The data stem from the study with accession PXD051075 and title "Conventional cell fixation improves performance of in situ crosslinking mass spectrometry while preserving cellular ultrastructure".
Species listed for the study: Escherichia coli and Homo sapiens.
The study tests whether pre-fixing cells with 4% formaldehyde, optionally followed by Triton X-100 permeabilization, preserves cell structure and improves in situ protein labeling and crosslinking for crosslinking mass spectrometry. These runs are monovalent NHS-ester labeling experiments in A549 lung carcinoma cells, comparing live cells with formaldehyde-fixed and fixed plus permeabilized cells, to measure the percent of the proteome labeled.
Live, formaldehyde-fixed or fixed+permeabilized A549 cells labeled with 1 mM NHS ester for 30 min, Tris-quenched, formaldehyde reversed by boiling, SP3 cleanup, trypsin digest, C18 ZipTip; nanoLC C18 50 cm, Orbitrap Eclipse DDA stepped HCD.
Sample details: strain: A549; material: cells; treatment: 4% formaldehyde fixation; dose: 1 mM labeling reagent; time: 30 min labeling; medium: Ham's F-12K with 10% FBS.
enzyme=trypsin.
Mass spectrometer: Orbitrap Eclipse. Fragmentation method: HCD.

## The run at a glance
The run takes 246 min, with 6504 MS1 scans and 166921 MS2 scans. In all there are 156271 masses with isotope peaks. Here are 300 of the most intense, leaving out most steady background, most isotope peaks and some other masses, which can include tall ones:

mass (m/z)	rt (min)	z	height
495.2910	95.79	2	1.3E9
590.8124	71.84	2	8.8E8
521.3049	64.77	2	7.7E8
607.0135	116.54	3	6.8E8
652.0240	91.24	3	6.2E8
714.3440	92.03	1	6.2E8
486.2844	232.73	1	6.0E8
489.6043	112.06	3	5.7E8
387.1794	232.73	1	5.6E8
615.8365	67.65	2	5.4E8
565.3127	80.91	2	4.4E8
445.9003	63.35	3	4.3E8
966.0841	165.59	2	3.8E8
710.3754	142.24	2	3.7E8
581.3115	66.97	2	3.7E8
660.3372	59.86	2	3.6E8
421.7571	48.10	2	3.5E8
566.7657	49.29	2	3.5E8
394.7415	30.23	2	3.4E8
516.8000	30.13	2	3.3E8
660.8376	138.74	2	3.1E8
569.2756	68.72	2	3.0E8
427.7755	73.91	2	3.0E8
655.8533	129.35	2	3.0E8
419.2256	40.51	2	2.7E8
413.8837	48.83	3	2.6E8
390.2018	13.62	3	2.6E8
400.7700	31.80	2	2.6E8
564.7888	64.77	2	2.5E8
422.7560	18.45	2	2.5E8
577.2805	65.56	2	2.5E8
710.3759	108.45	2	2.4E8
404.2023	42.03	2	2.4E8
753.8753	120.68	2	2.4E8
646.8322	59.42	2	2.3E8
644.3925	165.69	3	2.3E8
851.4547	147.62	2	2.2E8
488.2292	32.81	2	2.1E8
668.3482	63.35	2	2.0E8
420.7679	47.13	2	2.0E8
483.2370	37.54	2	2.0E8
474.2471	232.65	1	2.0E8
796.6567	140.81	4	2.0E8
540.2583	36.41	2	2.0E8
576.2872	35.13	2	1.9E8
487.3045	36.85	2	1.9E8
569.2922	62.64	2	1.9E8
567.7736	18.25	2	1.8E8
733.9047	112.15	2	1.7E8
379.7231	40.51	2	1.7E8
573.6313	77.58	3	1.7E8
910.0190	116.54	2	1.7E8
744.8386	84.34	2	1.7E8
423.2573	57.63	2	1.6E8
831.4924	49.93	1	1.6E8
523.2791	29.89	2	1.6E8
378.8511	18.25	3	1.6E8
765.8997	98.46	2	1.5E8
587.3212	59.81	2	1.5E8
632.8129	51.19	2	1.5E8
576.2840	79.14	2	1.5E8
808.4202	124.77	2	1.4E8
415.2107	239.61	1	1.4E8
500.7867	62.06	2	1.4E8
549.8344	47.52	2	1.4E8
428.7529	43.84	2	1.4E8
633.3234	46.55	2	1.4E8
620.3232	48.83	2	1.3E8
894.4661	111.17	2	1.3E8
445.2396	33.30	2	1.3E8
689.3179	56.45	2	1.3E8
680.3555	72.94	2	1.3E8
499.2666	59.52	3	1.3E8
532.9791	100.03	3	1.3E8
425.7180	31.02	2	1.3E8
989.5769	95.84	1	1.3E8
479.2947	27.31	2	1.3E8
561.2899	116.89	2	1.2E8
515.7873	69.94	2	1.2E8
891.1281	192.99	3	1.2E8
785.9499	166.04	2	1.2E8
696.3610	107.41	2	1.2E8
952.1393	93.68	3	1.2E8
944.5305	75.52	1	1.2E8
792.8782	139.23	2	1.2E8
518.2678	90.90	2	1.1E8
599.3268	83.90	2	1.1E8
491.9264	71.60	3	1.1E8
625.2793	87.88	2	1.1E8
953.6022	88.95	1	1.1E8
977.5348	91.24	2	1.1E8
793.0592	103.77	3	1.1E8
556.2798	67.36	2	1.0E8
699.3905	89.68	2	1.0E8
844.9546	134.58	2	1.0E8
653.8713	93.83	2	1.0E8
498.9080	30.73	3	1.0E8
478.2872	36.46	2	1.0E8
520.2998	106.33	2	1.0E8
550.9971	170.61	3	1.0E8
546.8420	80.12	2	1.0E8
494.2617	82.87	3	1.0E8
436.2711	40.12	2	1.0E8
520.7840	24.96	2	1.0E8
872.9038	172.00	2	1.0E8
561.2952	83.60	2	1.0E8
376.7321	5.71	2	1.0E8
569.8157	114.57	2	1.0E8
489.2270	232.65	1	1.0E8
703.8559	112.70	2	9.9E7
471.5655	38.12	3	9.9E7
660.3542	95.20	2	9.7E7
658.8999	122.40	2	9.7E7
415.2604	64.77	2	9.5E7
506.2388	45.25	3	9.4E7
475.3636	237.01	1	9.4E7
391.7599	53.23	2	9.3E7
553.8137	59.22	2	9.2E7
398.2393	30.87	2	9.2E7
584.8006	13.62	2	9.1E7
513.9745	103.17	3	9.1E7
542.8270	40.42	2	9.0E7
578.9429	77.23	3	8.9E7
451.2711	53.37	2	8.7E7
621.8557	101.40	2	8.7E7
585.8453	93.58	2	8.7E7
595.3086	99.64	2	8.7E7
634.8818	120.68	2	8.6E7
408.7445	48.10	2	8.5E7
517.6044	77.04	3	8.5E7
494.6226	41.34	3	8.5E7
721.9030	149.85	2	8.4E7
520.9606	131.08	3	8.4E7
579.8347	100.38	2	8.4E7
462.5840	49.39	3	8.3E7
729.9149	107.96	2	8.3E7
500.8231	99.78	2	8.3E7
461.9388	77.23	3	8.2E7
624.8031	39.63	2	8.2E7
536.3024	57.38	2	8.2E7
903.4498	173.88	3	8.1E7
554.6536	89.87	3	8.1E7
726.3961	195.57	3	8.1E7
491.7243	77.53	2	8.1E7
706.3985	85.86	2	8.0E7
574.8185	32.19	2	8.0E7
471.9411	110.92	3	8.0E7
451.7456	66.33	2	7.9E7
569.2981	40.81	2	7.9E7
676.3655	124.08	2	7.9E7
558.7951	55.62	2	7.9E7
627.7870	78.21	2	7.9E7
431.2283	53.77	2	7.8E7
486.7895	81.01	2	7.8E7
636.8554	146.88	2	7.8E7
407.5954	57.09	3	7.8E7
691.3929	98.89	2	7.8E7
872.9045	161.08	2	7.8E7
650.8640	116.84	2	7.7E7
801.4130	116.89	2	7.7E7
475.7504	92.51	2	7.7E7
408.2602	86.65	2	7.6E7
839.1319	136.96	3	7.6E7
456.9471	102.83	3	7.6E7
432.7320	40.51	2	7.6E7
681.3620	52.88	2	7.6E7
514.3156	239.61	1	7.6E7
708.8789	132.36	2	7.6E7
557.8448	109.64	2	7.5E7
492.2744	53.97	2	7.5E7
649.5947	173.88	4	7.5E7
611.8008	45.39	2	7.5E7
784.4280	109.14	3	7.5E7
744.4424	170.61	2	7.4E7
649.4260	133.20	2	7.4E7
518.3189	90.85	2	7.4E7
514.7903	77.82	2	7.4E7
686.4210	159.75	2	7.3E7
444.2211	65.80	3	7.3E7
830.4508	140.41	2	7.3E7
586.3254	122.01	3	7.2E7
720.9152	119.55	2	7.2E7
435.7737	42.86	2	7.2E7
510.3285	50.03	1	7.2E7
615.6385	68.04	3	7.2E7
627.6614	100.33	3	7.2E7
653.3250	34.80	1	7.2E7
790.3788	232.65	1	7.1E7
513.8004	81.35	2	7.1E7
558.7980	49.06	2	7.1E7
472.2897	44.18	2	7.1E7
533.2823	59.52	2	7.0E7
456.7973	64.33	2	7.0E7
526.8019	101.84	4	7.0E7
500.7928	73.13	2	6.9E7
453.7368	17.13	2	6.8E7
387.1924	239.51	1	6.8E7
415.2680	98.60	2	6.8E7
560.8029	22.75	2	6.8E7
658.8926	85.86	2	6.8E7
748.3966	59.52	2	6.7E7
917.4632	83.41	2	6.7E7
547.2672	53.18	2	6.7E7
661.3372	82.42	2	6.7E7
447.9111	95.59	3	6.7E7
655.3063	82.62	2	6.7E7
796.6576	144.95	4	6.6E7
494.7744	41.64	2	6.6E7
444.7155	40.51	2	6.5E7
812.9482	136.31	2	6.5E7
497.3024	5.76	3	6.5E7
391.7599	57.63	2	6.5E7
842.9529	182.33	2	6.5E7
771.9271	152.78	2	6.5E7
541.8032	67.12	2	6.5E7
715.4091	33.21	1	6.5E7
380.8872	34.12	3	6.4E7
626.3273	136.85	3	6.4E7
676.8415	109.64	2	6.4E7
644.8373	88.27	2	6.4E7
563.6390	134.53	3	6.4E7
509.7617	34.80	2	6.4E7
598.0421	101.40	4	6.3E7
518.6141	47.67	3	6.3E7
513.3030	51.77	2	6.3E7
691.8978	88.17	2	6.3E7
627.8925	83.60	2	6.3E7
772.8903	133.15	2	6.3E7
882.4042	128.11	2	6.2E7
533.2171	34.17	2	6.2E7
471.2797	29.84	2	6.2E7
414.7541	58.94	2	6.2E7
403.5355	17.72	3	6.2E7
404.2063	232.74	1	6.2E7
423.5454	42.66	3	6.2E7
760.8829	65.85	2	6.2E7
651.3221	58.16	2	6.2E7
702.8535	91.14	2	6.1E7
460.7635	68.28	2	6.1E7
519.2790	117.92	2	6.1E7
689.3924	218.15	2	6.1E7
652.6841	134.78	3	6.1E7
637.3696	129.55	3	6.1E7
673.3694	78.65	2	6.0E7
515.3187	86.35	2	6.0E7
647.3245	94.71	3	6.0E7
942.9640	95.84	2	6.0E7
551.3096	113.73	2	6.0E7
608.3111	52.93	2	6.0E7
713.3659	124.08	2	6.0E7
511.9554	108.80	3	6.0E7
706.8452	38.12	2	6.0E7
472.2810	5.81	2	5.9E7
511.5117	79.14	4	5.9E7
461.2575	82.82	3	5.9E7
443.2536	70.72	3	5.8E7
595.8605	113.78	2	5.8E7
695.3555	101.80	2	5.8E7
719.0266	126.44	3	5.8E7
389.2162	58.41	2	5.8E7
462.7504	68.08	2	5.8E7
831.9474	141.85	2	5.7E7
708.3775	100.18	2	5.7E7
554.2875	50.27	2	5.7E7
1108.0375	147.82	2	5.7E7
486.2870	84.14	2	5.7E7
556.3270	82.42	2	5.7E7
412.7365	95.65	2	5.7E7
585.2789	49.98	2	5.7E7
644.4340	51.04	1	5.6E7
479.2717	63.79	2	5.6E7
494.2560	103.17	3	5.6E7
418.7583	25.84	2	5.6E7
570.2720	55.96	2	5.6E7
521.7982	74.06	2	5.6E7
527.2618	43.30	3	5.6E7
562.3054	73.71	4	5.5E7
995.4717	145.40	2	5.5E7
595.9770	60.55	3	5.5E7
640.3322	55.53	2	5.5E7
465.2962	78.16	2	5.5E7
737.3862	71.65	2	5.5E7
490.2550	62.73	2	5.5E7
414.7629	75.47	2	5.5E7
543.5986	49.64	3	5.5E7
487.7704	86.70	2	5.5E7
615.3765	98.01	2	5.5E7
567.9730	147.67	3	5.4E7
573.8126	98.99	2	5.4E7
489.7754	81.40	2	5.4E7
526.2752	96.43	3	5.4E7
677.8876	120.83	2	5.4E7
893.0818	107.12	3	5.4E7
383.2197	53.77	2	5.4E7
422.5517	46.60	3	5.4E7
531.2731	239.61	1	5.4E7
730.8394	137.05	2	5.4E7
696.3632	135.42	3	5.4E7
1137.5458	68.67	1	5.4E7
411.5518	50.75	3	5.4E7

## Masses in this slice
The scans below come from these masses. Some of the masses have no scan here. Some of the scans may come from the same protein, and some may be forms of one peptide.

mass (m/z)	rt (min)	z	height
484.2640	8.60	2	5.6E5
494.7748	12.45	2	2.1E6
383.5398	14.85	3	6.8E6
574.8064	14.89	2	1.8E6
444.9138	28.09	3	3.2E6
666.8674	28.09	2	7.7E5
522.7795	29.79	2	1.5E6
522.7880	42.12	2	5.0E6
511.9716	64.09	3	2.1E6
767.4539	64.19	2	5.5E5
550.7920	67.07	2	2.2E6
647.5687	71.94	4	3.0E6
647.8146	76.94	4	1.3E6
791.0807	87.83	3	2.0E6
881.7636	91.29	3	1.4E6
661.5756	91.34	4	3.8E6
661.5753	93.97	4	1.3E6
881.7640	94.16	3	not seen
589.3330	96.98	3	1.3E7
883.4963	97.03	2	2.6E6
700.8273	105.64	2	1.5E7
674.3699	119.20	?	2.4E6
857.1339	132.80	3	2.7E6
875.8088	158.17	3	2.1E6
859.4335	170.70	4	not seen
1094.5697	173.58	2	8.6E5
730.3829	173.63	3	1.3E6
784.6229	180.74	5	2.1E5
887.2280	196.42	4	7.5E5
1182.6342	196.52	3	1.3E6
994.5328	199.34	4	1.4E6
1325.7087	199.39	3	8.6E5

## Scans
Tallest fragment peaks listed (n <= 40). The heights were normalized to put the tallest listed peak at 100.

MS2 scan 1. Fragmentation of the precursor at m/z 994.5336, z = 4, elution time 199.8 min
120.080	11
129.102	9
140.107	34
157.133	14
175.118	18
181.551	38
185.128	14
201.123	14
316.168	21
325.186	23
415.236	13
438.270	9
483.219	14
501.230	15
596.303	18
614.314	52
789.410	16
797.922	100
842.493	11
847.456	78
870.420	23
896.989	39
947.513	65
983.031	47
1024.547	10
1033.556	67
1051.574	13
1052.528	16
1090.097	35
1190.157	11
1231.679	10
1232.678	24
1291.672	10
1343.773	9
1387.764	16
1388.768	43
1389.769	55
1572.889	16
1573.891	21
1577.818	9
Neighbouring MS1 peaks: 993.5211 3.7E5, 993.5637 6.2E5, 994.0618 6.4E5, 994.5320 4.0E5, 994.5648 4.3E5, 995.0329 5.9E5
Ion assignments:
175.12  y1 +R
842.49  y6
797.92  y13^2+
847.46  y14^2+ +V
896.99  y15^2+ +V
947.51  y16^2+ +T
983.03  y17^2+ +A
1033.56  y18^2+ +T
1090.10  y19^2+ +L
1190.16  y21^2+ +SL
501.23  b6
614.31  b7 +I
1051.57  b11
1577.82  y13-17
789.41  y13-17^2+
1024.55  y18-18^2+
483.22  b6-18
596.30  b7-18
129.10  a2
201.12  int. IS
325.19  int. PIN
438.27  int. IPIN
Best hit: VGSAADIPINISETDLSLLTATVVPPSGREEPC[Carbamidomethyl]LLK[Propionyl]R, 0.40; or other, 0.60

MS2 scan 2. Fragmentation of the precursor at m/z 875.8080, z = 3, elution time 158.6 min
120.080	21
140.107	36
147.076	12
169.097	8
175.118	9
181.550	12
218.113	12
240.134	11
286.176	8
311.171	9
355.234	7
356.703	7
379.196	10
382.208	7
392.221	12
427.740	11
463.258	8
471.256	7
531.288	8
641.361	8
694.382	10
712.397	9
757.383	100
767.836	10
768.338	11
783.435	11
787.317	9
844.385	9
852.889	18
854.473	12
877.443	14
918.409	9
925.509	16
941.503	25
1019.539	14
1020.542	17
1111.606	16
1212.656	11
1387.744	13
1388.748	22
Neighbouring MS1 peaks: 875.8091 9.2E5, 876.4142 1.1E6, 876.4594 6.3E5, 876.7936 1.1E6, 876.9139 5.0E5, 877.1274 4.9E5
Ion assignments:
694.38  y6
1019.54  y9 +PVE
1387.74  y13
355.23  b3 +VK[Propionyl]A
1388.75  b15-18
120.08  F immonium
1020.54  y9 isotope
Best hit: VK[Propionyl]ASGPGLNTTGVPASLPVEFTIDAK, 0.25; or other, 0.75

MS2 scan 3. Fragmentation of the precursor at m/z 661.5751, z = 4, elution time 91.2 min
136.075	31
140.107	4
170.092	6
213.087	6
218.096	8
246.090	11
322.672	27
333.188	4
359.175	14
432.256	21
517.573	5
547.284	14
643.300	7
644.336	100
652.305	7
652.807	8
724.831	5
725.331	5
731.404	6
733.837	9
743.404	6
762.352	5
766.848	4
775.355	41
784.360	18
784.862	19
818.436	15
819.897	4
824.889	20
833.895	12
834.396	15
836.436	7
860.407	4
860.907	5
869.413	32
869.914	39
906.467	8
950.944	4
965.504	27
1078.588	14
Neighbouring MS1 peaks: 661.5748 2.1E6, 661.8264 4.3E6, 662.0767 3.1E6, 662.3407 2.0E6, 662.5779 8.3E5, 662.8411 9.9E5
Ion assignments:
333.19  y3 +TGR
432.26  y4 +V
547.28  y5 +D
644.34  y6 +P
322.67  y6^2+
743.40  y7 +V
906.47  y8 +Y
652.31  b11^2+
733.84  b12^2+ +Y
784.36  b13^2+ +T
833.90  b14^2+ +V
869.41  b15^2+ +A
950.94  b16^2+ +Y
643.30  b11-18^2+
724.83  b12-18^2+
775.36  b13-18^2+
824.89  b14-18^2+
860.41  b15-18^2+
860.91  b15-17^2+
213.09  int. PD
136.08  Y immonium
652.81  b11^2+ isotope
725.33  b12-18^2+ isotope
784.86  b13^2+ isotope
834.40  b14^2+ isotope
869.91  b15^2+ isotope
Best hit: K[Propionyl]THIQDNHDGTYTVAYVPDVTGR, 0.25; or [Propionyl]-KTHIQDNHDGTYTVAYVPDVTGR, 0.05; or other, 0.70
Localization is not certain.

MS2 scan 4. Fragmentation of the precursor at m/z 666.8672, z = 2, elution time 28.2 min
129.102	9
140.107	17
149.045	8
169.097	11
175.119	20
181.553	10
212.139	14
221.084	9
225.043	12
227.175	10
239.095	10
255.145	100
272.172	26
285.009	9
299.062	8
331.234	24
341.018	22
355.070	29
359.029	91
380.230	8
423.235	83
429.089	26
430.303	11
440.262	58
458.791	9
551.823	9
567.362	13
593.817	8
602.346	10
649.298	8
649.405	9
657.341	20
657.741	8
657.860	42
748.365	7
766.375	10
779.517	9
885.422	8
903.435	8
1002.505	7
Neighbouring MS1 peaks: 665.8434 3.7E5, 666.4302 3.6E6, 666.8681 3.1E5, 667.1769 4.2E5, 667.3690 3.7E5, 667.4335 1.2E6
Ion assignments:
331.23  y2 +K[Propionyl]K
430.30  y3 +V
567.36  y4 +H
779.52  y6 +LV
458.79  y7^2+ +H
551.82  y9^2+ +GE
602.35  y10^2+ +T
766.38  b7
903.44  b8 +H
1002.51  b9 +V
593.82  b10^2+ +K[Propionyl]
129.10  y1-18
649.41  y5-17
649.30  b6-18
748.37  b7-18
885.42  b8-18
657.86  precursor-18^2+
Best hit: ETGEHLVHVK[Propionyl]K, 0.90

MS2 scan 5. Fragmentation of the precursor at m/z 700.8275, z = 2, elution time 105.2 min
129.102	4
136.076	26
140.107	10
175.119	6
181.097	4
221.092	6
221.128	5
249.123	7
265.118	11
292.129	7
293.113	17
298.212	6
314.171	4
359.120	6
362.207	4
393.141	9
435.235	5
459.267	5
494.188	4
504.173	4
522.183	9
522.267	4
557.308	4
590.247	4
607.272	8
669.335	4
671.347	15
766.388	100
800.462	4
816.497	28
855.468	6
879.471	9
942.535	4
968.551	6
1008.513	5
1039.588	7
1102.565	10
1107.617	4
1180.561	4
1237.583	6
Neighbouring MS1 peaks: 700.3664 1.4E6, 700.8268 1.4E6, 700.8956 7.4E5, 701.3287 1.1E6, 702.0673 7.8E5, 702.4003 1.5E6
Ion assignments:
175.12  y1 +R
435.24  y3 +PY
522.27  y4 +S
669.34  y5 +F
766.39  y6 +P
879.47  y7 +I
1008.51  y8 +E
1180.56  y10 +GD
1237.58  y11 +G
221.09  b2 +YG
393.14  b4 +GD
522.18  b5 +E
504.17  b5-18
494.19  a5
359.12  int. GGDE
136.08  Y immonium
Best hit: YGGDEIPFSPYR, 0.99

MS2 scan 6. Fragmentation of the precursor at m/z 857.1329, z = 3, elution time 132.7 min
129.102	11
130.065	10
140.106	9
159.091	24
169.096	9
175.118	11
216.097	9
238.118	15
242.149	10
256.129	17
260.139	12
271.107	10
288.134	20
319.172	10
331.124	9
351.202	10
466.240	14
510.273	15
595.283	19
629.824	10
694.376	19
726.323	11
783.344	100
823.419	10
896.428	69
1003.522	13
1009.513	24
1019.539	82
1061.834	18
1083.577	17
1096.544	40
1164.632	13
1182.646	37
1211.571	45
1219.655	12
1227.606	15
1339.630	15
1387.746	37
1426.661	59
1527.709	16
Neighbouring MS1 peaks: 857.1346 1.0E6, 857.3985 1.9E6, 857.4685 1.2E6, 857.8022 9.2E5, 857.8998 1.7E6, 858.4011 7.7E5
Ion assignments:
694.38  y6
823.42  y7 +E
1019.54  y9 +PV
510.27  y9^2+
1219.66  y11 +SL
1387.75  y13 +PA
1083.58  b12
1182.65  b13 +V
129.10  y1-18
1164.63  b13-18
1003.52  b21-17^2+
216.10  int. ASG
238.12  int. PAS-18
256.13  int. PAS
Best hit: VKASGPGLNTTGVPASLPVEFTIDAK, 0.60; or other, 0.40
Probably mixed in: WTSQDSLLGMEFSGR/2 at m/z 857.40, with y1 175.12, b2 288.13, y3 319.17, y4 466.24, y5 595.28, y6 726.32, y7 783.34, y8 896.43, y9 1009.51, y10 1096.54, y11 1211.57, y12 1339.63, y13 1426.66, y14 1527.71

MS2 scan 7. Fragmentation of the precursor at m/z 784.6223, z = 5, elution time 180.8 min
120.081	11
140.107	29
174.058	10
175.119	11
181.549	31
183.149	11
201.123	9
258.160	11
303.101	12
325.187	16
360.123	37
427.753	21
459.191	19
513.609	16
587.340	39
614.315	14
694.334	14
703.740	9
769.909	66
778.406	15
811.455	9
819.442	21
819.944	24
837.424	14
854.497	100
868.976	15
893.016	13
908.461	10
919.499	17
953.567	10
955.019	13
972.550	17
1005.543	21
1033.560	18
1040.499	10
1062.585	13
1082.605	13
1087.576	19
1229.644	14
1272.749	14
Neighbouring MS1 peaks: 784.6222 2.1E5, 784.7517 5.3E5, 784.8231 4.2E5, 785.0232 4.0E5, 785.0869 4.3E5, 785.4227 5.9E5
Ion assignments:
175.12  y1 +R
769.91  y13^2+
513.61  y13^3+
819.44  y14^2+ +V
868.98  y15^2+ +V
919.50  y16^2+ +T
955.02  y17^2+ +A
1005.54  y18^2+ +T
614.32  b7
1033.56  b11-18
325.19  int. PIN
819.94  y14^2+ isotope
Best hit: VGSAADIPINISETDLSLLTATVVPPSGREEPC[Carbamidomethyl]LLKR, 0.60; or other, 0.40

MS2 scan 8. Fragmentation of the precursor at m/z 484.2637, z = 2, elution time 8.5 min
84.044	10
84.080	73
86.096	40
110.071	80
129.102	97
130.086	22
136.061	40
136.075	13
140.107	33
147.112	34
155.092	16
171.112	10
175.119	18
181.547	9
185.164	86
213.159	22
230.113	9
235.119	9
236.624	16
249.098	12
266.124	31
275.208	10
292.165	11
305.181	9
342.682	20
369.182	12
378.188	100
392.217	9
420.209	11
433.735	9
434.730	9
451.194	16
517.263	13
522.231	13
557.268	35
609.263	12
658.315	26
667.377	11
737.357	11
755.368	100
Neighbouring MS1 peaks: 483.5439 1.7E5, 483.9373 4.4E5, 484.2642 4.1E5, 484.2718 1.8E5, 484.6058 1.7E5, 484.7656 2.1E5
Ion assignments:
147.11  y1 +K
305.18  y3 +AS
420.21  y4 +D
557.27  y5 +H
658.32  y6 +T
755.37  y7 +P
378.19  y7^2+
434.73  y8^2+ +L
213.16  b2 +VL
129.10  y1-18
130.09  y1-17
737.36  y7-18
369.18  y7-18^2+
185.16  a2
451.19  int. PTHD
522.23  int. PTHDA
609.26  int. PTHDAS
84.08  K-17 immonium
86.10  L/I immonium
110.07  H immonium
Best hit: VLPTHDASK, 0.99

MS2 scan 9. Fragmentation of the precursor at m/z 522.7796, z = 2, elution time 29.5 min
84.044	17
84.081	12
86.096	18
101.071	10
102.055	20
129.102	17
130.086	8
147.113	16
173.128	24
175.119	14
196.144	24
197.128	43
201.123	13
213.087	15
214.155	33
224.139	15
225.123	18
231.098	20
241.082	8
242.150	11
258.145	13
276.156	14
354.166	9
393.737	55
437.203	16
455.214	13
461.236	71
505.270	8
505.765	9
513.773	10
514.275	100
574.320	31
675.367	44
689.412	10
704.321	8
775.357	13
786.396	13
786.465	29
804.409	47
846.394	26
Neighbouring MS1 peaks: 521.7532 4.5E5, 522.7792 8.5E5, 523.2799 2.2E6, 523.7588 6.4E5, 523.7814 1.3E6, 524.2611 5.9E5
Ion assignments:
175.12  y1 +R
689.41  y5
786.47  y6 +P
393.74  y6^2+
241.08  b2-18
102.06  a1
231.10  a2
513.77  precursor-18^2+
514.28  precursor-17^2+
84.04  E-18 immonium
84.08  K-17 immonium
86.10  L/I immonium
Best hit: EEPC[Carbamidomethyl]LLKR, 0.90
Probably mixed in: QLETLGQEK/2 at m/z 523.28, with y1 147.11, b2 242.15, y2 276.16, y4 461.24, y5 574.32, y6 675.37, y7 804.41

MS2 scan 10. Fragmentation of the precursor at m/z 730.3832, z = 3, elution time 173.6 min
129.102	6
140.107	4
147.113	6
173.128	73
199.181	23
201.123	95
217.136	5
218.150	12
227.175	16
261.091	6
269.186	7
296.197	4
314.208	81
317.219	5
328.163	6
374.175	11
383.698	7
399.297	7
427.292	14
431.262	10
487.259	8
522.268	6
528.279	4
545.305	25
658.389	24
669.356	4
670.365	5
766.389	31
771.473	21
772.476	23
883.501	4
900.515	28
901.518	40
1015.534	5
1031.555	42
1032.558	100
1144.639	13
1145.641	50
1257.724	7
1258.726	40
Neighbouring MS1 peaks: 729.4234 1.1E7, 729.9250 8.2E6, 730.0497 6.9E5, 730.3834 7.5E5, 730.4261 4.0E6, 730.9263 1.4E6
Ion assignments:
522.27  y4
766.39  y6 +PF
383.70  y6^2+
771.47  b6-17
772.48  b6-17 isotope
Best hit: YTILIK[Propionyl]YGGDEIPFSPYR via the M+1 peak, 0.35; or other, 0.65

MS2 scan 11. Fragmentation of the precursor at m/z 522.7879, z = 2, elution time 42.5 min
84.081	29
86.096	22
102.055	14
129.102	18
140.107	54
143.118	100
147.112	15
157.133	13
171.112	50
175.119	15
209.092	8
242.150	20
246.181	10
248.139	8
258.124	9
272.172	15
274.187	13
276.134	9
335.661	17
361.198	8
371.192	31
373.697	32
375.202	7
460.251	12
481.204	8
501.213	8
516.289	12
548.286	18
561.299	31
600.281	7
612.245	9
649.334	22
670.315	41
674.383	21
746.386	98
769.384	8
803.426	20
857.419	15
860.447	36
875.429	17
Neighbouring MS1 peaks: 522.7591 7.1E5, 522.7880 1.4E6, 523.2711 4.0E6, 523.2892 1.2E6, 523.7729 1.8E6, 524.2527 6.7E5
Ion assignments:
175.12  y1 +R
274.19  y2 +V
460.25  y4 +GE
561.30  y5 +T
674.38  y6 +I
803.43  y7 +E
860.45  y8 +G
242.15  b2 +K[Propionyl]G
371.19  b3 +E
157.13  a1
86.10  L/I immonium
102.06  E immonium
Best hit: K[Propionyl]GEITGEVR, 0.45; or K[Propionyl]GELTGEVR, 0.45; or other, 0.10
These differ only by I and L, which have the same mass.

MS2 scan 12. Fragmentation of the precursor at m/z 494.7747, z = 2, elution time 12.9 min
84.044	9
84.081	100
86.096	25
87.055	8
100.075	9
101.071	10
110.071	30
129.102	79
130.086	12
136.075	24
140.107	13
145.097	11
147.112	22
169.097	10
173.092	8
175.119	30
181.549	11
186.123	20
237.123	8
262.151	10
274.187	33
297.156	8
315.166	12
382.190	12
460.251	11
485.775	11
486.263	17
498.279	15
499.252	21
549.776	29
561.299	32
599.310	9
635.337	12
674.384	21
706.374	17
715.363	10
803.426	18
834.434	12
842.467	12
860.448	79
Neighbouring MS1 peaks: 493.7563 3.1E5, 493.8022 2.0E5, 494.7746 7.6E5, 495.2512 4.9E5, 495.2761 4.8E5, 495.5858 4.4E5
Ion assignments:
175.12  y1 +R
274.19  y2 +V
460.25  y4 +GE
561.30  y5 +T
674.38  y6 +I
803.43  y7 +E
860.45  y8 +G
186.12  b2 +KG
315.17  b3 +E
715.36  b7
169.10  b2-17
297.16  b3-18
485.78  precursor-18^2+
486.26  precursor-17^2+
84.04  E-18 immonium
84.08  K-17 immonium
86.10  L/I immonium
Best hit: KGEITGEVR, 0.50; or KGELTGEVR, 0.50
These differ only by I and L, which have the same mass.

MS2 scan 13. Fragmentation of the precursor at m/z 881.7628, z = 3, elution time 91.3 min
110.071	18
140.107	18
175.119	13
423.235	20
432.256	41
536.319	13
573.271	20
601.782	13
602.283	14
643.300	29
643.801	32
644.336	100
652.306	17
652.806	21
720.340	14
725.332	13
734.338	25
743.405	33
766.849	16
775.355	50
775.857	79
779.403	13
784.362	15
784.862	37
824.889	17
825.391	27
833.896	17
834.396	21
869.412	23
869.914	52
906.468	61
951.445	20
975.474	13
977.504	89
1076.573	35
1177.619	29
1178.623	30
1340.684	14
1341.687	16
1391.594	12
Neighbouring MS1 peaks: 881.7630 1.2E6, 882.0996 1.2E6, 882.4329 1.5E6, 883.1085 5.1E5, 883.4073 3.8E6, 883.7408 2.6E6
Ion assignments:
175.12  y1 +R
432.26  y4 +VTG
644.34  y6 +PD
743.41  y7 +V
906.47  y8 +Y
977.50  y9 +A
1076.57  y10 +V
1177.62  y11 +T
1340.68  y12 +Y
423.24  b3 +[Propionyl]-KTH
536.32  b4 +I
779.40  b6 +QD
573.27  b9^2+ +NHD
601.78  b10^2+ +G
652.31  b11^2+ +T
784.36  b13^2+ +YT
833.90  b14^2+ +V
869.41  b15^2+ +A
643.30  b11-18^2+
775.36  b13-18^2+
824.89  b14-18^2+
110.07  H immonium
602.28  b10^2+ isotope
643.80  b11-18^2+ isotope
652.81  b11^2+ isotope
775.86  b13-18^2+ isotope
825.39  b14-18^2+ isotope
834.40  b14^2+ isotope
1178.62  y11 isotope
1341.69  y12 isotope
Best hit: [Propionyl]-KTHIQDNHDGTYTVAYVPDVTGR, 0.55; or K[Propionyl]THIQDNHDGTYTVAYVPDVTGR, 0.35
Localization is not certain.

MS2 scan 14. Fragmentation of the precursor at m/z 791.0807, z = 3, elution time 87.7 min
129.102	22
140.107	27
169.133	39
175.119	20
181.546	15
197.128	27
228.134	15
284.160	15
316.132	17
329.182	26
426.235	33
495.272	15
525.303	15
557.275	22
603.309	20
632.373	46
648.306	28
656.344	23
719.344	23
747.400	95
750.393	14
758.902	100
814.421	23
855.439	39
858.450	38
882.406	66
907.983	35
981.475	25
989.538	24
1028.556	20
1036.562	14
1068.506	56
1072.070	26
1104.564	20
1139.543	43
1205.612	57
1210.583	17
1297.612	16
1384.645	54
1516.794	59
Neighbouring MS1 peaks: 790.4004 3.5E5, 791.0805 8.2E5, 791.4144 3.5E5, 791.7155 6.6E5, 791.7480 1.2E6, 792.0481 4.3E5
Ion assignments:
175.12  y1 +R
632.37  y6
747.40  y7 +D
989.54  y9 +NK
495.27  y9^2+
1104.56  y10 +D
1205.61  y11 +T
603.31  y11^2+
1516.79  y14 +PTI
758.90  y14^2+
858.45  y16^2+ +AQ
907.98  y17^2+ +V
1028.56  y19^2+ +GK[Propionyl]
1072.07  y20^2+ +S
316.13  b3 +MPS
557.28  b5 +GK[Propionyl]
656.34  b6 +V
855.44  b8 +AQ
750.39  y14-17^2+
814.42  y15-17^2+
329.18  int. SGK[Propionyl]
426.24  int. PSGK[Propionyl]
525.30  int. PSGK[Propionyl]V
Best hit: MPSGK[Propionyl]VAQPTITDNKDGTVTVR, 0.85; or other, 0.15

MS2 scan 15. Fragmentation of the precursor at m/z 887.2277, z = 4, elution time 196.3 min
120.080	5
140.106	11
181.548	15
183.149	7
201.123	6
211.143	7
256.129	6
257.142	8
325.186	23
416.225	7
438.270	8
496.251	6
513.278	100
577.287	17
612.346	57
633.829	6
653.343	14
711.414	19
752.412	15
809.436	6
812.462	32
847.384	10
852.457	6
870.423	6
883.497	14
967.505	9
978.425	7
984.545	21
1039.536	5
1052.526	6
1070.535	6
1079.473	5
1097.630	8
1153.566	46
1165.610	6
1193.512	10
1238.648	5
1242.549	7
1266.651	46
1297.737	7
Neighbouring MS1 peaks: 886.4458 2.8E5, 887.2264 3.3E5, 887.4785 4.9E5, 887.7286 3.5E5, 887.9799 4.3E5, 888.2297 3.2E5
Ion assignments:
416.23  y4
513.28  y5 +P
257.14  y5^2+
612.35  y6 +V
711.41  y7 +V
812.46  y8 +T
883.50  y9 +A
984.55  y10 +T
1097.63  y11 +L
1297.74  y13 +SL
653.34  b5
752.41  b6 +V
809.44  b7 +G
967.51  b9 +SA
1153.57  b11 +AD
577.29  b11^2+
1266.65  b12 +I
633.83  b12^2+
852.46  b16^2+
496.25  y5-17
1238.65  a12
183.15  int. IP-28
201.12  int. IS
211.14  int. IP
325.19  int. PIN
438.27  int. IPIN
Best hit: MSHLK[Propionyl]VGSAADIPINISETDLSLLTATVVPPSGR, 0.40; or other, 0.60

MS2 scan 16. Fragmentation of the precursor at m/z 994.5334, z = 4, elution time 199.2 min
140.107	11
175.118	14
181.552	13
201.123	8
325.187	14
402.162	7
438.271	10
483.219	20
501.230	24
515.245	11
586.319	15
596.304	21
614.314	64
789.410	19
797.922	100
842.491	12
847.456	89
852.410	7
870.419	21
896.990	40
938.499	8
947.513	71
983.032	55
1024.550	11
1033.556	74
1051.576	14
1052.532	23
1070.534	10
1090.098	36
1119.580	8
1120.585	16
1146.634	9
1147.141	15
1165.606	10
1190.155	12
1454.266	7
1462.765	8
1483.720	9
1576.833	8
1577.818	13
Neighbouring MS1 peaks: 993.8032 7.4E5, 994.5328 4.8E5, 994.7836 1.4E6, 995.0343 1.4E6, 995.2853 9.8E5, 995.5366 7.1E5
Ion assignments:
175.12  y1 +R
842.49  y6
797.92  y13^2+
847.46  y14^2+ +V
896.99  y15^2+ +V
947.51  y16^2+ +T
983.03  y17^2+ +A
1033.56  y18^2+ +T
1090.10  y19^2+ +L
1146.63  y20^2+ +L
1190.16  y21^2+ +S
1462.77  y26^2+
501.23  b6
614.31  b7 +I
938.50  b10 +PIN
1051.58  b11 +I
1483.72  b15
1576.83  y13-18
1577.82  y13-17
789.41  y13-17^2+
1024.55  y18-18^2+
1454.27  y26-17^2+
483.22  b6-18
596.30  b7-18
586.32  a7
201.12  int. IS
325.19  int. PIN
438.27  int. IPIN
1147.14  y20^2+ isotope
Best hit: VGSAADIPINISETDLSLLTATVVPPSGREEPC[Carbamidomethyl]LLK[Propionyl]R, 0.40; or other, 0.60

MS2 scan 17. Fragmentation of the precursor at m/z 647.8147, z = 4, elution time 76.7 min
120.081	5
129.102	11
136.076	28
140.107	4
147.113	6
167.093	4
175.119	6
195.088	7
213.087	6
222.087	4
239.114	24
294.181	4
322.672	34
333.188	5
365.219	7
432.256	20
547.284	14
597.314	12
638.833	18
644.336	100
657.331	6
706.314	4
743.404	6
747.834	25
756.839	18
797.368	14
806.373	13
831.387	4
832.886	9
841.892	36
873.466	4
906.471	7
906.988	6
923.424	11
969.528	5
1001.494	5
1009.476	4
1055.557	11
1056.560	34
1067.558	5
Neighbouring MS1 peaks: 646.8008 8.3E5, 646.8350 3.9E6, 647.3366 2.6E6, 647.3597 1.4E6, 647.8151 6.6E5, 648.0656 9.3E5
Ion assignments:
175.12  y1 +R
333.19  y3 +TG
432.26  y4 +V
547.28  y5 +D
644.34  y6 +P
322.67  y6^2+
743.40  y7 +V
906.47  y8 +Y
706.31  b12^2+
756.84  b13^2+ +T
806.37  b14^2+ +V
841.89  b15^2+ +A
923.42  b16^2+ +Y
747.83  b13-18^2+
797.37  b14-18^2+
832.89  b15-18^2+
213.09  int. PD
239.11  int. TH
136.08  Y immonium
Best hit: KTHIQDN[Deamidated]HDGTYTVAYVPDVTGR, 0.70; or KTHIQ[Deamidated]DNHDGTYTVAYVPDVTGR, 0.10; or other, 0.20
Localization is not certain.

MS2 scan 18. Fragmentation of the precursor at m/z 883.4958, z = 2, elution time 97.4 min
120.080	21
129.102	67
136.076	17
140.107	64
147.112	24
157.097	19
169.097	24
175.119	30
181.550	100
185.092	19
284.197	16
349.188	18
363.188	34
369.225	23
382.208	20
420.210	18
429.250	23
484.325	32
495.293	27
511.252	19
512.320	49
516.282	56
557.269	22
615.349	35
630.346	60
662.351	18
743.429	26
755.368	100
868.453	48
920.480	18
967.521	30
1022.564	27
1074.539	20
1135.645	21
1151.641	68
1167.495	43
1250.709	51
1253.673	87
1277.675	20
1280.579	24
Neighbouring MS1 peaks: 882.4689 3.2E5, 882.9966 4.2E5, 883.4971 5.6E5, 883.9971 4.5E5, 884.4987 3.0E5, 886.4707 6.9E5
Compared with scan 8, this peptide measures about 798.46 Da heavier. Shared peaks include scan 8's y1, y4, y5 and y7.
Ion assignments:
147.11  y1 +K
420.21  y4 +DAS
557.27  y5 +H
755.37  y7 +PT
868.45  y8 +L
967.52  y9 +V
1151.64  y10 +K[Propionyl]
1250.71  y11 +V
185.09  b2 +SP
516.28  b4 +FK[Propionyl]
615.35  b5 +V
129.10  y1-18
157.10  a2
429.25  int. PFK[Propionyl]
120.08  F immonium
Best hit: SPFK[Propionyl]VK[Propionyl]VLPTHDASK, 0.90

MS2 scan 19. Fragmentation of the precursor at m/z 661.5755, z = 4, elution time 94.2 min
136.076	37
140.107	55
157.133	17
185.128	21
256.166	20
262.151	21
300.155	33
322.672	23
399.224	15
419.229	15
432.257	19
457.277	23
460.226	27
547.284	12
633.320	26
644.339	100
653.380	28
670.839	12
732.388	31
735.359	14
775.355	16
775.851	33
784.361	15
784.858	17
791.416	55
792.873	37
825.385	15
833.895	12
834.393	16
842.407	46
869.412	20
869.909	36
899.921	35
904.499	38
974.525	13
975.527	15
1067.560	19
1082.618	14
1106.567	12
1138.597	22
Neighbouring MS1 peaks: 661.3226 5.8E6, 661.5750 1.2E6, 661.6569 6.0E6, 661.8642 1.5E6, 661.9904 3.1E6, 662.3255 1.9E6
Ion assignments:
432.26  y4
547.28  y5 +D
644.34  y6 +P
322.67  y6^2+
784.36  b13^2+
833.90  b14^2+ +V
869.41  b15^2+ +A
775.36  b13-18^2+
775.85  b13-17^2+
825.39  b14-17^2+
157.13  a1
136.08  Y immonium
784.86  b13^2+ isotope
834.39  b14^2+ isotope
869.91  b15^2+ isotope
Best hit: K[Propionyl]THIQDNHDGTYTVAYVPDVTGR, 0.15; or [Propionyl]-KTHIQDNHDGTYTVAYVPDVTGR, 0.15; or other, 0.70
Localization is not certain.

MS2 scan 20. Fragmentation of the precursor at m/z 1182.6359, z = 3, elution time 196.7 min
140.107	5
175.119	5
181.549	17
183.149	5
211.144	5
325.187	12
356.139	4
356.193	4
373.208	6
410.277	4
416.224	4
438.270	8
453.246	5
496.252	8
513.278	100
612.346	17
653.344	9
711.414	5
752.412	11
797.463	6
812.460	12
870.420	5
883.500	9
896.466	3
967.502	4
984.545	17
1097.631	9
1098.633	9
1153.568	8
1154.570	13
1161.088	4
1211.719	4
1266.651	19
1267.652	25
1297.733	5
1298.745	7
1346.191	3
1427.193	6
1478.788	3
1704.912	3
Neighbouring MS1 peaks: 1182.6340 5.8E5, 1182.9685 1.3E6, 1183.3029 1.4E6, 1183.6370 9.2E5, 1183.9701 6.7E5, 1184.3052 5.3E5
Ion assignments:
175.12  y1 +R
416.22  y4 +PSG
513.28  y5 +P
612.35  y6 +V
711.41  y7 +V
812.46  y8 +T
883.50  y9 +A
984.55  y10 +T
1097.63  y11 +L
356.14  b3 +MSH
653.34  b5 +LK[Propionyl]
752.41  b6 +V
896.47  b8 +GS
967.50  b9 +A
1153.57  b11 +AD
1266.65  b12 +I
496.25  y5-17
183.15  int. IP-28
211.14  int. IP
325.19  int. PIN
373.21  int. TATV
438.27  int. IPIN
1098.63  y11 isotope
1267.65  b12 isotope
Best hit: MSHLK[Propionyl]VGSAADIPINISETDLSLLTATVVPPSGR, 0.90

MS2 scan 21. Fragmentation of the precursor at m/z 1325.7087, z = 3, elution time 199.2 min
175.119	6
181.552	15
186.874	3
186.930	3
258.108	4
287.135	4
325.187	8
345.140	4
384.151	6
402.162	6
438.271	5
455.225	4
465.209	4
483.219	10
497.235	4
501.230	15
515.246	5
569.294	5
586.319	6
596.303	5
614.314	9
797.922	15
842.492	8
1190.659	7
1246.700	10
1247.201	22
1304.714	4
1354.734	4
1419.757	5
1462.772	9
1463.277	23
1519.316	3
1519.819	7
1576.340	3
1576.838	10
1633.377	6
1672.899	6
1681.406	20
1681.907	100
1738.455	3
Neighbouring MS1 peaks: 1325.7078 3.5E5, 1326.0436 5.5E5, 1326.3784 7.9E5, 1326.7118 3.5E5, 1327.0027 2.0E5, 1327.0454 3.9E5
Ion assignments:
175.12  y1 +R
842.49  y6
797.92  y13^2+
1246.70  y22^2+
1354.73  y24^2+ +TD
1462.77  y26^2+ +SE
1519.32  y27^2+ +I
1576.34  y28^2+ +N
1681.41  y30^2+ +PI
501.23  b6
614.31  b7 +I
1576.84  y13-18
1672.90  y30-17^2+
483.22  b6-18
596.30  b7-18
586.32  a7
258.11  int. AAD
287.14  int. GSAA
325.19  int. PIN
345.14  int. SAAD
438.27  int. IPIN
1247.20  y22^2+ isotope
1463.28  y26^2+ isotope
1519.82  y27^2+ isotope
Best hit: VGSAADIPINISETDLSLLTATVVPPSGREEPC[Carbamidomethyl]LLK[Propionyl]R, 0.30; or other, 0.70

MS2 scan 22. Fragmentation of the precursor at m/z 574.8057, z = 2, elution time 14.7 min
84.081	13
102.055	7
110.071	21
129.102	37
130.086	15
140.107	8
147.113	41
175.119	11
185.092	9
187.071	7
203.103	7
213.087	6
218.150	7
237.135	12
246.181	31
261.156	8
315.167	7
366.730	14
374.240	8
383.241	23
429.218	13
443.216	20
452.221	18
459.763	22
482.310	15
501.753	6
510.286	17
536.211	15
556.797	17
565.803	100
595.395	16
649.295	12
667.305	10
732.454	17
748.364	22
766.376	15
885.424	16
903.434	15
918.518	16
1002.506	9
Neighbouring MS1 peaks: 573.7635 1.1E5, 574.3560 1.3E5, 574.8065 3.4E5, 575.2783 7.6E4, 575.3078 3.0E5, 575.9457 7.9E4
Against scan 4, this peptide measures about 184.12 Da lighter. Shared peaks include that scan's b7, b8 and b9. Shifted by that mass, divided by the ion's charge: scan 4's b10^2+ to 501.75 (b9^2+ here), y2 to 147.11 (y1 here), y3 to 246.18 (y2 here), y4 to 383.24 (y3 here), y6 to 595.40 (y5 here).
Ion assignments:
147.11  y1 +K
246.18  y2 +V
383.24  y3 +H
482.31  y4 +V
595.40  y5 +L
732.45  y6 +H
366.73  y6^2+
918.52  y8 +GE
459.76  y8^2+
510.29  y9^2+ +T
667.31  b6
766.38  b7 +V
903.43  b8 +H
452.22  b8^2+
1002.51  b9 +V
501.75  b9^2+
129.10  y1-18
130.09  y1-17
213.09  b2-18
536.21  b5-18
649.30  b6-18
748.36  b7-18
885.42  b8-18
443.22  b8-18^2+
102.06  a1
203.10  a2
565.80  precursor-18^2+
187.07  int. GE
237.14  int. VH
84.08  K-17 immonium
110.07  H immonium
Best hit: ETGEHLVHVK, 0.99

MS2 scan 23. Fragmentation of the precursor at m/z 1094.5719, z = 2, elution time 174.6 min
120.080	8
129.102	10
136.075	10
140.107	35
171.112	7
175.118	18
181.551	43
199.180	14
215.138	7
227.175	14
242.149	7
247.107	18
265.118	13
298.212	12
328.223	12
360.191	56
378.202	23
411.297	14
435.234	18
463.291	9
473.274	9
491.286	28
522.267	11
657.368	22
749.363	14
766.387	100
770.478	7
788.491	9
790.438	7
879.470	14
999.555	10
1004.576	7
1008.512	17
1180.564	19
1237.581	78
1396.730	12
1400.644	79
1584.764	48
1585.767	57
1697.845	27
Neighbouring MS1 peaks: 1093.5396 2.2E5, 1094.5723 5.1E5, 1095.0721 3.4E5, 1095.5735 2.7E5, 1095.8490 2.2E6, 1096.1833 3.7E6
Relative to scan 5, this peptide measures about 787.49 Da heavier. Shared peaks include that scan's y1, y3, y4, y6, y7, y8, y10 and y11.
Ion assignments:
175.12  y1 +R
435.23  y3 +PY
522.27  y4 +S
766.39  y6 +PF
879.47  y7 +I
1008.51  y8 +E
1180.56  y10 +GD
1237.58  y11 +G
1400.64  y12 +Y
1584.76  y13 +K[Propionyl]
1697.85  y14 +I
265.12  b2 +YT
378.20  b3 +I
491.29  b4 +L
788.49  b6 +IK[Propionyl]
749.36  y6-17
247.11  b2-18
360.19  b3-18
473.27  b4-18
770.48  b6-18
463.29  a4
199.18  int. IL-28
215.14  int. TI
227.18  int. IL
298.21  int. IK[Propionyl]
328.22  int. TIL
411.30  int. LIK[Propionyl]
120.08  F immonium
136.08  Y immonium
1585.77  y13 isotope
Best hit: YTILIK[Propionyl]YGGDEIPFSPYR, 0.90

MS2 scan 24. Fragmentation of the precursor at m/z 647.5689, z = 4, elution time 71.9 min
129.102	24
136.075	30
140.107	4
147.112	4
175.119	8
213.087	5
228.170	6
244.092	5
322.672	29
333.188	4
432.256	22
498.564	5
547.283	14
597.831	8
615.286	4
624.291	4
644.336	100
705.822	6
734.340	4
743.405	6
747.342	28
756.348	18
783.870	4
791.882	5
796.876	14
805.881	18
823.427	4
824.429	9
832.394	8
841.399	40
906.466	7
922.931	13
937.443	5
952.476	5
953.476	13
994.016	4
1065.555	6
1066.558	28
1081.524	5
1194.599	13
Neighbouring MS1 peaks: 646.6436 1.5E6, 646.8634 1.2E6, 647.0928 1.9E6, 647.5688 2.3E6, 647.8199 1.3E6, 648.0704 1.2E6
Ion assignments:
175.12  y1 +R
333.19  y3 +TG
432.26  y4 +V
547.28  y5 +D
644.34  y6 +P
322.67  y6^2+
743.41  y7 +V
906.47  y8 +Y
624.29  b11^2+
705.82  b12^2+ +Y
756.35  b13^2+ +T
805.88  b14^2+ +V
841.40  b15^2+ +A
922.93  b16^2+ +Y
615.29  b11-18^2+
747.34  b13-18^2+
796.88  b14-18^2+
832.39  b15-18^2+
213.09  int. PD
244.09  int. QD
136.08  Y immonium
Best hit: KTHIQDNHDGTYTVAYVPDVTGR, 0.99

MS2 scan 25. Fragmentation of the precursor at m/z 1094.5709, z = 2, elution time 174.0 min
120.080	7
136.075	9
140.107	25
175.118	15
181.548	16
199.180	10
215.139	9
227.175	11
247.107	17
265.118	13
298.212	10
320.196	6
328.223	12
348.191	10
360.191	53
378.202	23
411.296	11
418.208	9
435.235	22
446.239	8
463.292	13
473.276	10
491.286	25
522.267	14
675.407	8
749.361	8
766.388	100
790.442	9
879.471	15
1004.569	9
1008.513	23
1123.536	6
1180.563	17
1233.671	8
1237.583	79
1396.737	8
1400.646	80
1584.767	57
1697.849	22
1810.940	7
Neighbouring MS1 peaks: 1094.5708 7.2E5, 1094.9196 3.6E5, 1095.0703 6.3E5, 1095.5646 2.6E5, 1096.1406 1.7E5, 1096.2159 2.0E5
Same precursor as scan 23. The peaks in common include that scan's y6, y7, y8, y10, y11, y12, y13 and y14.
Ion assignments:
175.12  y1 +R
435.24  y3 +PY
522.27  y4 +S
766.39  y6 +PF
879.47  y7 +I
1008.51  y8 +E
1123.54  y9 +D
1180.56  y10 +G
1237.58  y11 +G
1400.65  y12 +Y
1584.77  y13 +K[Propionyl]
1697.85  y14 +I
1810.94  y15 +L
265.12  b2 +YT
378.20  b3 +I
491.29  b4 +L
418.21  y3-17
749.36  y6-17
247.11  b2-18
360.19  b3-18
473.28  b4-18
463.29  a4
199.18  int. IL-28
215.14  int. TI
227.18  int. IL
298.21  int. IK[Propionyl]
320.20  int. K[Propionyl]Y-28
328.22  int. TIL
348.19  int. K[Propionyl]Y
411.30  int. LIK[Propionyl]
120.08  F immonium
136.08  Y immonium
Best hit: YTILIK[Propionyl]YGGDEIPFSPYR, 0.90

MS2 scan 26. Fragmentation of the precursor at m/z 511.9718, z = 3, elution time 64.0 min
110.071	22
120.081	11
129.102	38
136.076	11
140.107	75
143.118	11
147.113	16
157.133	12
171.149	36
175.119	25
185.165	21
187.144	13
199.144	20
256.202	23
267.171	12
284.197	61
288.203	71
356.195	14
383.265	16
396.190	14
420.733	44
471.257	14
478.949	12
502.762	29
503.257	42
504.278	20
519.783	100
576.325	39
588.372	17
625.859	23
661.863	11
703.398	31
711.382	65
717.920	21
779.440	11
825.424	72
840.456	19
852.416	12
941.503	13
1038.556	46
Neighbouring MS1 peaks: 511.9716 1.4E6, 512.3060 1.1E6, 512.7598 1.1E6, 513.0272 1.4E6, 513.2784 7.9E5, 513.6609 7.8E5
Ion assignments:
147.11  y1 +K
588.37  y5
703.40  y6 +D
840.46  y7 +H
420.73  y7^2+
941.50  y8 +T
471.26  y8^2+
1038.56  y9 +P
519.78  y9^2+
576.33  y10^2+ +L
625.86  y11^2+ +V
717.92  y12^2+ +K[Propionyl]
478.95  y12^3+
284.20  b2 +VK[Propionyl]
383.27  b3 +V
129.10  y1-18
267.17  b2-17
288.20  b5-18^2+
256.20  a2
110.07  H immonium
Best hit: VK[Propionyl]VLPTHDASK[Propionyl]VK, 0.90

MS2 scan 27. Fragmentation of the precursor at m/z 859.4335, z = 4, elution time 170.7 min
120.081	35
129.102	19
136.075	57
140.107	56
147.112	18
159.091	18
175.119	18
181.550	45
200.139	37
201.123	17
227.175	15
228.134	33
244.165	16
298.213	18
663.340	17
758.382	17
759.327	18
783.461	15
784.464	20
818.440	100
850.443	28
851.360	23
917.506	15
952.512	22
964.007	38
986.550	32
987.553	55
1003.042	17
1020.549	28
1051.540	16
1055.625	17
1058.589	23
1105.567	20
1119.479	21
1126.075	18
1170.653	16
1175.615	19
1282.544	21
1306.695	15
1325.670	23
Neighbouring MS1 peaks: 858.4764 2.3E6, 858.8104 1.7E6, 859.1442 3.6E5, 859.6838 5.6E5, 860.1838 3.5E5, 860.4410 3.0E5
Ion assignments:
147.11  y1 +K
818.44  y8
917.51  y9 +V
758.38  y14^2+
850.44  y15^2+ +K[Propionyl]
964.01  y17^2+ +NI
1020.55  y18^2+ +I
201.12  b2 +VT
851.36  b7
1119.48  b10 +PGN
1282.54  b11 +Y
129.10  y1-18
120.08  F immonium
136.08  Y immonium
Best hit: VTYC[Carbamidomethyl]PTEPGNYIINIK[Propionyl]FADQHVPGSPFSVK, 0.40; or other, 0.60

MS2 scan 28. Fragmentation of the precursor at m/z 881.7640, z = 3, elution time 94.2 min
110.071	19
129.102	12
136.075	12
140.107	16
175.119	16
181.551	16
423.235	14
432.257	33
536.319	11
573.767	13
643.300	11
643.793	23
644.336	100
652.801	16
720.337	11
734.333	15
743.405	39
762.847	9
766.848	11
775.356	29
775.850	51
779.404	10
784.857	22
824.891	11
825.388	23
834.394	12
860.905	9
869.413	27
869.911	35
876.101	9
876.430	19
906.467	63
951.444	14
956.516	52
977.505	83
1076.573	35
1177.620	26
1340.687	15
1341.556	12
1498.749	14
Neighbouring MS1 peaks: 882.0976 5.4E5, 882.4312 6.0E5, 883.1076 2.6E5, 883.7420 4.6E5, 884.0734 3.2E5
Compared with scan 24, the neutral mass is about 56.02 Da heavier. Shared peaks include that scan's y1, y4, y6, y7 and y8. Shifted by that mass, divided by the ion's charge: that scan's b15^2+ to 869.41.
Ion assignments:
175.12  y1 +R
432.26  y4 +VTG
644.34  y6 +PD
743.41  y7 +V
906.47  y8 +Y
977.51  y9 +A
1076.57  y10 +V
1177.62  y11 +T
1340.69  y12 +Y
1498.75  y14 +GT
423.24  b3 +[Propionyl]-KTH
536.32  b4 +I
779.40  b6 +QD
869.41  b15^2+
643.30  b11-18^2+
643.79  b11-17^2+
775.36  b13-18^2+
775.85  b13-17^2+
824.89  b14-18^2+
825.39  b14-17^2+
860.91  b15-17^2+
110.07  H immonium
136.08  Y immonium
869.91  b15^2+ isotope
Best hit: [Propionyl]-KTHIQDNHDGTYTVAYVPDVTGR, 0.60; or K[Propionyl]THIQDNHDGTYTVAYVPDVTGR, 0.20; or other, 0.20
Localization is not certain.

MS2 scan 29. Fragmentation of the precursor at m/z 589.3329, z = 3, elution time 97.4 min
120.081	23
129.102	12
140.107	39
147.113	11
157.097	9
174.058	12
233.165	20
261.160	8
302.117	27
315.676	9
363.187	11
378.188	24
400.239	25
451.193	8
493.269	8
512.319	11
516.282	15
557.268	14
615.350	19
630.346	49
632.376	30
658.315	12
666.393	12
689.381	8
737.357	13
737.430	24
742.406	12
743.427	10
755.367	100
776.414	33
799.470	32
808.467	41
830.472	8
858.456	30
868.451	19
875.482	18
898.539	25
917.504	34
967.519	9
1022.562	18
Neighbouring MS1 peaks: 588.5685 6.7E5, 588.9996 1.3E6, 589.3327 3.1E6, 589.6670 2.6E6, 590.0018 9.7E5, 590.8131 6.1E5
The same neutral mass and time as scan 18, whose b4, b5, y5, y7, y8 and y9 are here too. So it is probably the same peptide, although on its own this scan gives no match.
Ion assignments: nothing assigned
Best hit: unassigned

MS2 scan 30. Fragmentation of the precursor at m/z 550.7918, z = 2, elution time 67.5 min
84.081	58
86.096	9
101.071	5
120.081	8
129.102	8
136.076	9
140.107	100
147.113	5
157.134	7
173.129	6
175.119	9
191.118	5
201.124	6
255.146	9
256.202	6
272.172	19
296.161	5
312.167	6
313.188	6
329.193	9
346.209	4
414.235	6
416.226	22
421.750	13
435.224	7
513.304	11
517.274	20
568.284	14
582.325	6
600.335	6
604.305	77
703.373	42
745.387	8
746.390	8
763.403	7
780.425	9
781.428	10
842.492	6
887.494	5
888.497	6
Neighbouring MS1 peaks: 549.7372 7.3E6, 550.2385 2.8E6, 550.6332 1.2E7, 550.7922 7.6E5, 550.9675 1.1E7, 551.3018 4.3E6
Ion assignments:
175.12  y1 +R
842.49  y6
421.75  y6^2+
86.10  L/I immonium
Best hit: EEPC[Carbamidomethyl]LLK[Propionyl]R, 0.25; or other, 0.75

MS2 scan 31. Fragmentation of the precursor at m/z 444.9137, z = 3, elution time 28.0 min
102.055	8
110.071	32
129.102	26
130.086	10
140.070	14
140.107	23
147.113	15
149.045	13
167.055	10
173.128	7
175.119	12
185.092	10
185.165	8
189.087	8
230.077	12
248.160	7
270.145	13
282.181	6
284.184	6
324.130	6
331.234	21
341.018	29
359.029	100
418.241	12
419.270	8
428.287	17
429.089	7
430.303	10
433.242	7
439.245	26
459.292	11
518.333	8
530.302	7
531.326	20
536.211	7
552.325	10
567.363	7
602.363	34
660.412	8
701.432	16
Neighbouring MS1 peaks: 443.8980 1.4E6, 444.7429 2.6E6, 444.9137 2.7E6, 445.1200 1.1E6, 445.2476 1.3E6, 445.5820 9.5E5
Ion assignments:
147.11  y1 +K
331.23  y2 +K[Propionyl]
430.30  y3 +V
567.36  y4 +H
284.18  y4^2+
129.10  y1-18
130.09  y1-17
536.21  b5-18
102.06  a1
324.13  int. GEH
110.07  H immonium
Best hit: ETGEHLVHVK[Propionyl]K, 0.40; or other, 0.60

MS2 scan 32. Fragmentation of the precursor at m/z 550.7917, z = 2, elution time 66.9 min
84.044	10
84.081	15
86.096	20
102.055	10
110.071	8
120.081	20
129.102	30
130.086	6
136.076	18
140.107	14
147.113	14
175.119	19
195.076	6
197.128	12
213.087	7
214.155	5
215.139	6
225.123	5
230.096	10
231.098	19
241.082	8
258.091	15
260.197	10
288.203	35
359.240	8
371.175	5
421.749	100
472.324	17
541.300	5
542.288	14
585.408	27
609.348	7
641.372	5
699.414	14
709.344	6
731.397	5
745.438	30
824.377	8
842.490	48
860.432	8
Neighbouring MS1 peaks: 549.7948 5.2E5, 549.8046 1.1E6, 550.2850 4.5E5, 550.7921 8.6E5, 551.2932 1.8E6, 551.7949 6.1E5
Relative to scan 9, this peptide measures about 56.02 Da heavier. Shared peaks include scan 9's y1. Moved by the same mass, divided by the ion's charge: that scan's y5 to 745.44, y6 to 842.49, y6^2+ to 421.75.
Ion assignments:
175.12  y1 +R
359.24  y2 +K[Propionyl]
472.32  y3 +L
585.41  y4 +L
745.44  y5 +C[Carbamidomethyl]
842.49  y6 +P
421.75  y6^2+
241.08  b2-18
102.06  a1
231.10  a2
230.10  int. PC[Carbamidomethyl]-28
258.09  int. PC[Carbamidomethyl]
371.18  int. PC[Carbamidomethyl]L
84.04  E-18 immonium
86.10  L/I immonium
Best hit: EEPC[Carbamidomethyl]LLK[Propionyl]R, 0.90

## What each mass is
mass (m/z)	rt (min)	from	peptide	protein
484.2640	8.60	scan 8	VLPTHDASK	FLNA
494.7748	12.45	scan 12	KGEITGEVR (I or L uncertain)	FLNA (or a close relative)
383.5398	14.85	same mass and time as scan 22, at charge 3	ETGEHLVHVK	FLNA
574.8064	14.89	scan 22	ETGEHLVHVK	FLNA
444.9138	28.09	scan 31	ETGEHLVHVK[Propionyl]K (only a guess)	FLNA, if the peptide is right
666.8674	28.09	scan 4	ETGEHLVHVK[Propionyl]K	FLNA
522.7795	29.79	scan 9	EEPC[Carbamidomethyl]LLKR	FLNA (or a close relative)
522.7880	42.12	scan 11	K[Propionyl]GEITGEVR (I or L uncertain)	FLNA (or a close relative)
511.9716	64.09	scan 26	VK[Propionyl]VLPTHDASK[Propionyl]VK	FLNA
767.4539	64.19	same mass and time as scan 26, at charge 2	VK[Propionyl]VLPTHDASK[Propionyl]VK	FLNA
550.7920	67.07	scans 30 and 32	EEPC[Carbamidomethyl]LLK[Propionyl]R	FLNA (or a close relative)
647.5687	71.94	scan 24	KTHIQDNHDGTYTVAYVPDVTGR	FLNA
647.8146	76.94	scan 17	KTHIQDN[Deamidated]HDGTYTVAYVPDVTGR (uncertain)	FLNA, if the peptide is right
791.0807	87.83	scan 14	MPSGK[Propionyl]VAQPTITDNKDGTVTVR	FLNA
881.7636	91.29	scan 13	[Propionyl]-KTHIQDNHDGTYTVAYVPDVTGR (site uncertain)	FLNA
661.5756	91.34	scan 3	K[Propionyl]THIQDNHDGTYTVAYVPDVTGR (only a guess)	FLNA, if the peptide is right
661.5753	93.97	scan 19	K[Propionyl]THIQDNHDGTYTVAYVPDVTGR (only a guess)	FLNA, if the peptide is right
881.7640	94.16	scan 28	[Propionyl]-KTHIQDNHDGTYTVAYVPDVTGR (uncertain)	FLNA, if the peptide is right
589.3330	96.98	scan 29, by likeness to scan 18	SPFK[Propionyl]VK[Propionyl]VLPTHDASK	FLNA
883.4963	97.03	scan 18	SPFK[Propionyl]VK[Propionyl]VLPTHDASK	FLNA
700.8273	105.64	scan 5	YGGDEIPFSPYR	FLNA
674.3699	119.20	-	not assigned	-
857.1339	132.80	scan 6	VKASGPGLNTTGVPASLPVEFTIDAK (uncertain)	FLNA, if the peptide is right
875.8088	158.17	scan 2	VK[Propionyl]ASGPGLNTTGVPASLPVEFTIDAK (only a guess)	FLNA, if the peptide is right
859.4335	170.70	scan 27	VTYC[Carbamidomethyl]PTEPGNYIINIK[Propionyl]FADQHVPGSPFSVK (only a guess)	FLNA, if the peptide is right
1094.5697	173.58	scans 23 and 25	YTILIK[Propionyl]YGGDEIPFSPYR	FLNA
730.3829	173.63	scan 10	YTILIK[Propionyl]YGGDEIPFSPYR via the M+1 peak (only a guess)	FLNA, if the peptide is right
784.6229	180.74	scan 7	VGSAADIPINISETDLSLLTATVVPPSGREEPC[Carbamidomethyl]LLKR (uncertain)	FLNA, if the peptide is right
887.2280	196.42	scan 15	MSHLK[Propionyl]VGSAADIPINISETDLSLLTATVVPPSGR (only a guess)	FLNA, if the peptide is right
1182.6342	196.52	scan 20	MSHLK[Propionyl]VGSAADIPINISETDLSLLTATVVPPSGR	FLNA
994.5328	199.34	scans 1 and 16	VGSAADIPINISETDLSLLTATVVPPSGREEPC[Carbamidomethyl]LLK[Propionyl]R (only a guess)	FLNA, if the peptide is right
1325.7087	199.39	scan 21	VGSAADIPINISETDLSLLTATVVPPSGREEPC[Carbamidomethyl]LLK[Propionyl]R (only a guess)	FLNA, if the peptide is right

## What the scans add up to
- Scans 4, 5, 8, 9, 11, 12, 13, 14, 18, 20, 22, 23, 24, 25, 26 and 32: 12 peptides of Filamin-A (FLNA, P21333). These scans cover residues 1533-1549, 1593-1633, 1801-1831, 1960-2001 and 2015-2025 of its 2647 residues. 2 of the peptides could also come from a close relative. Scans 1, 2, 3, 6, 7, 10, 15, 16, 17, 19, 21, 27, 28, 30 and 31 may belong here too.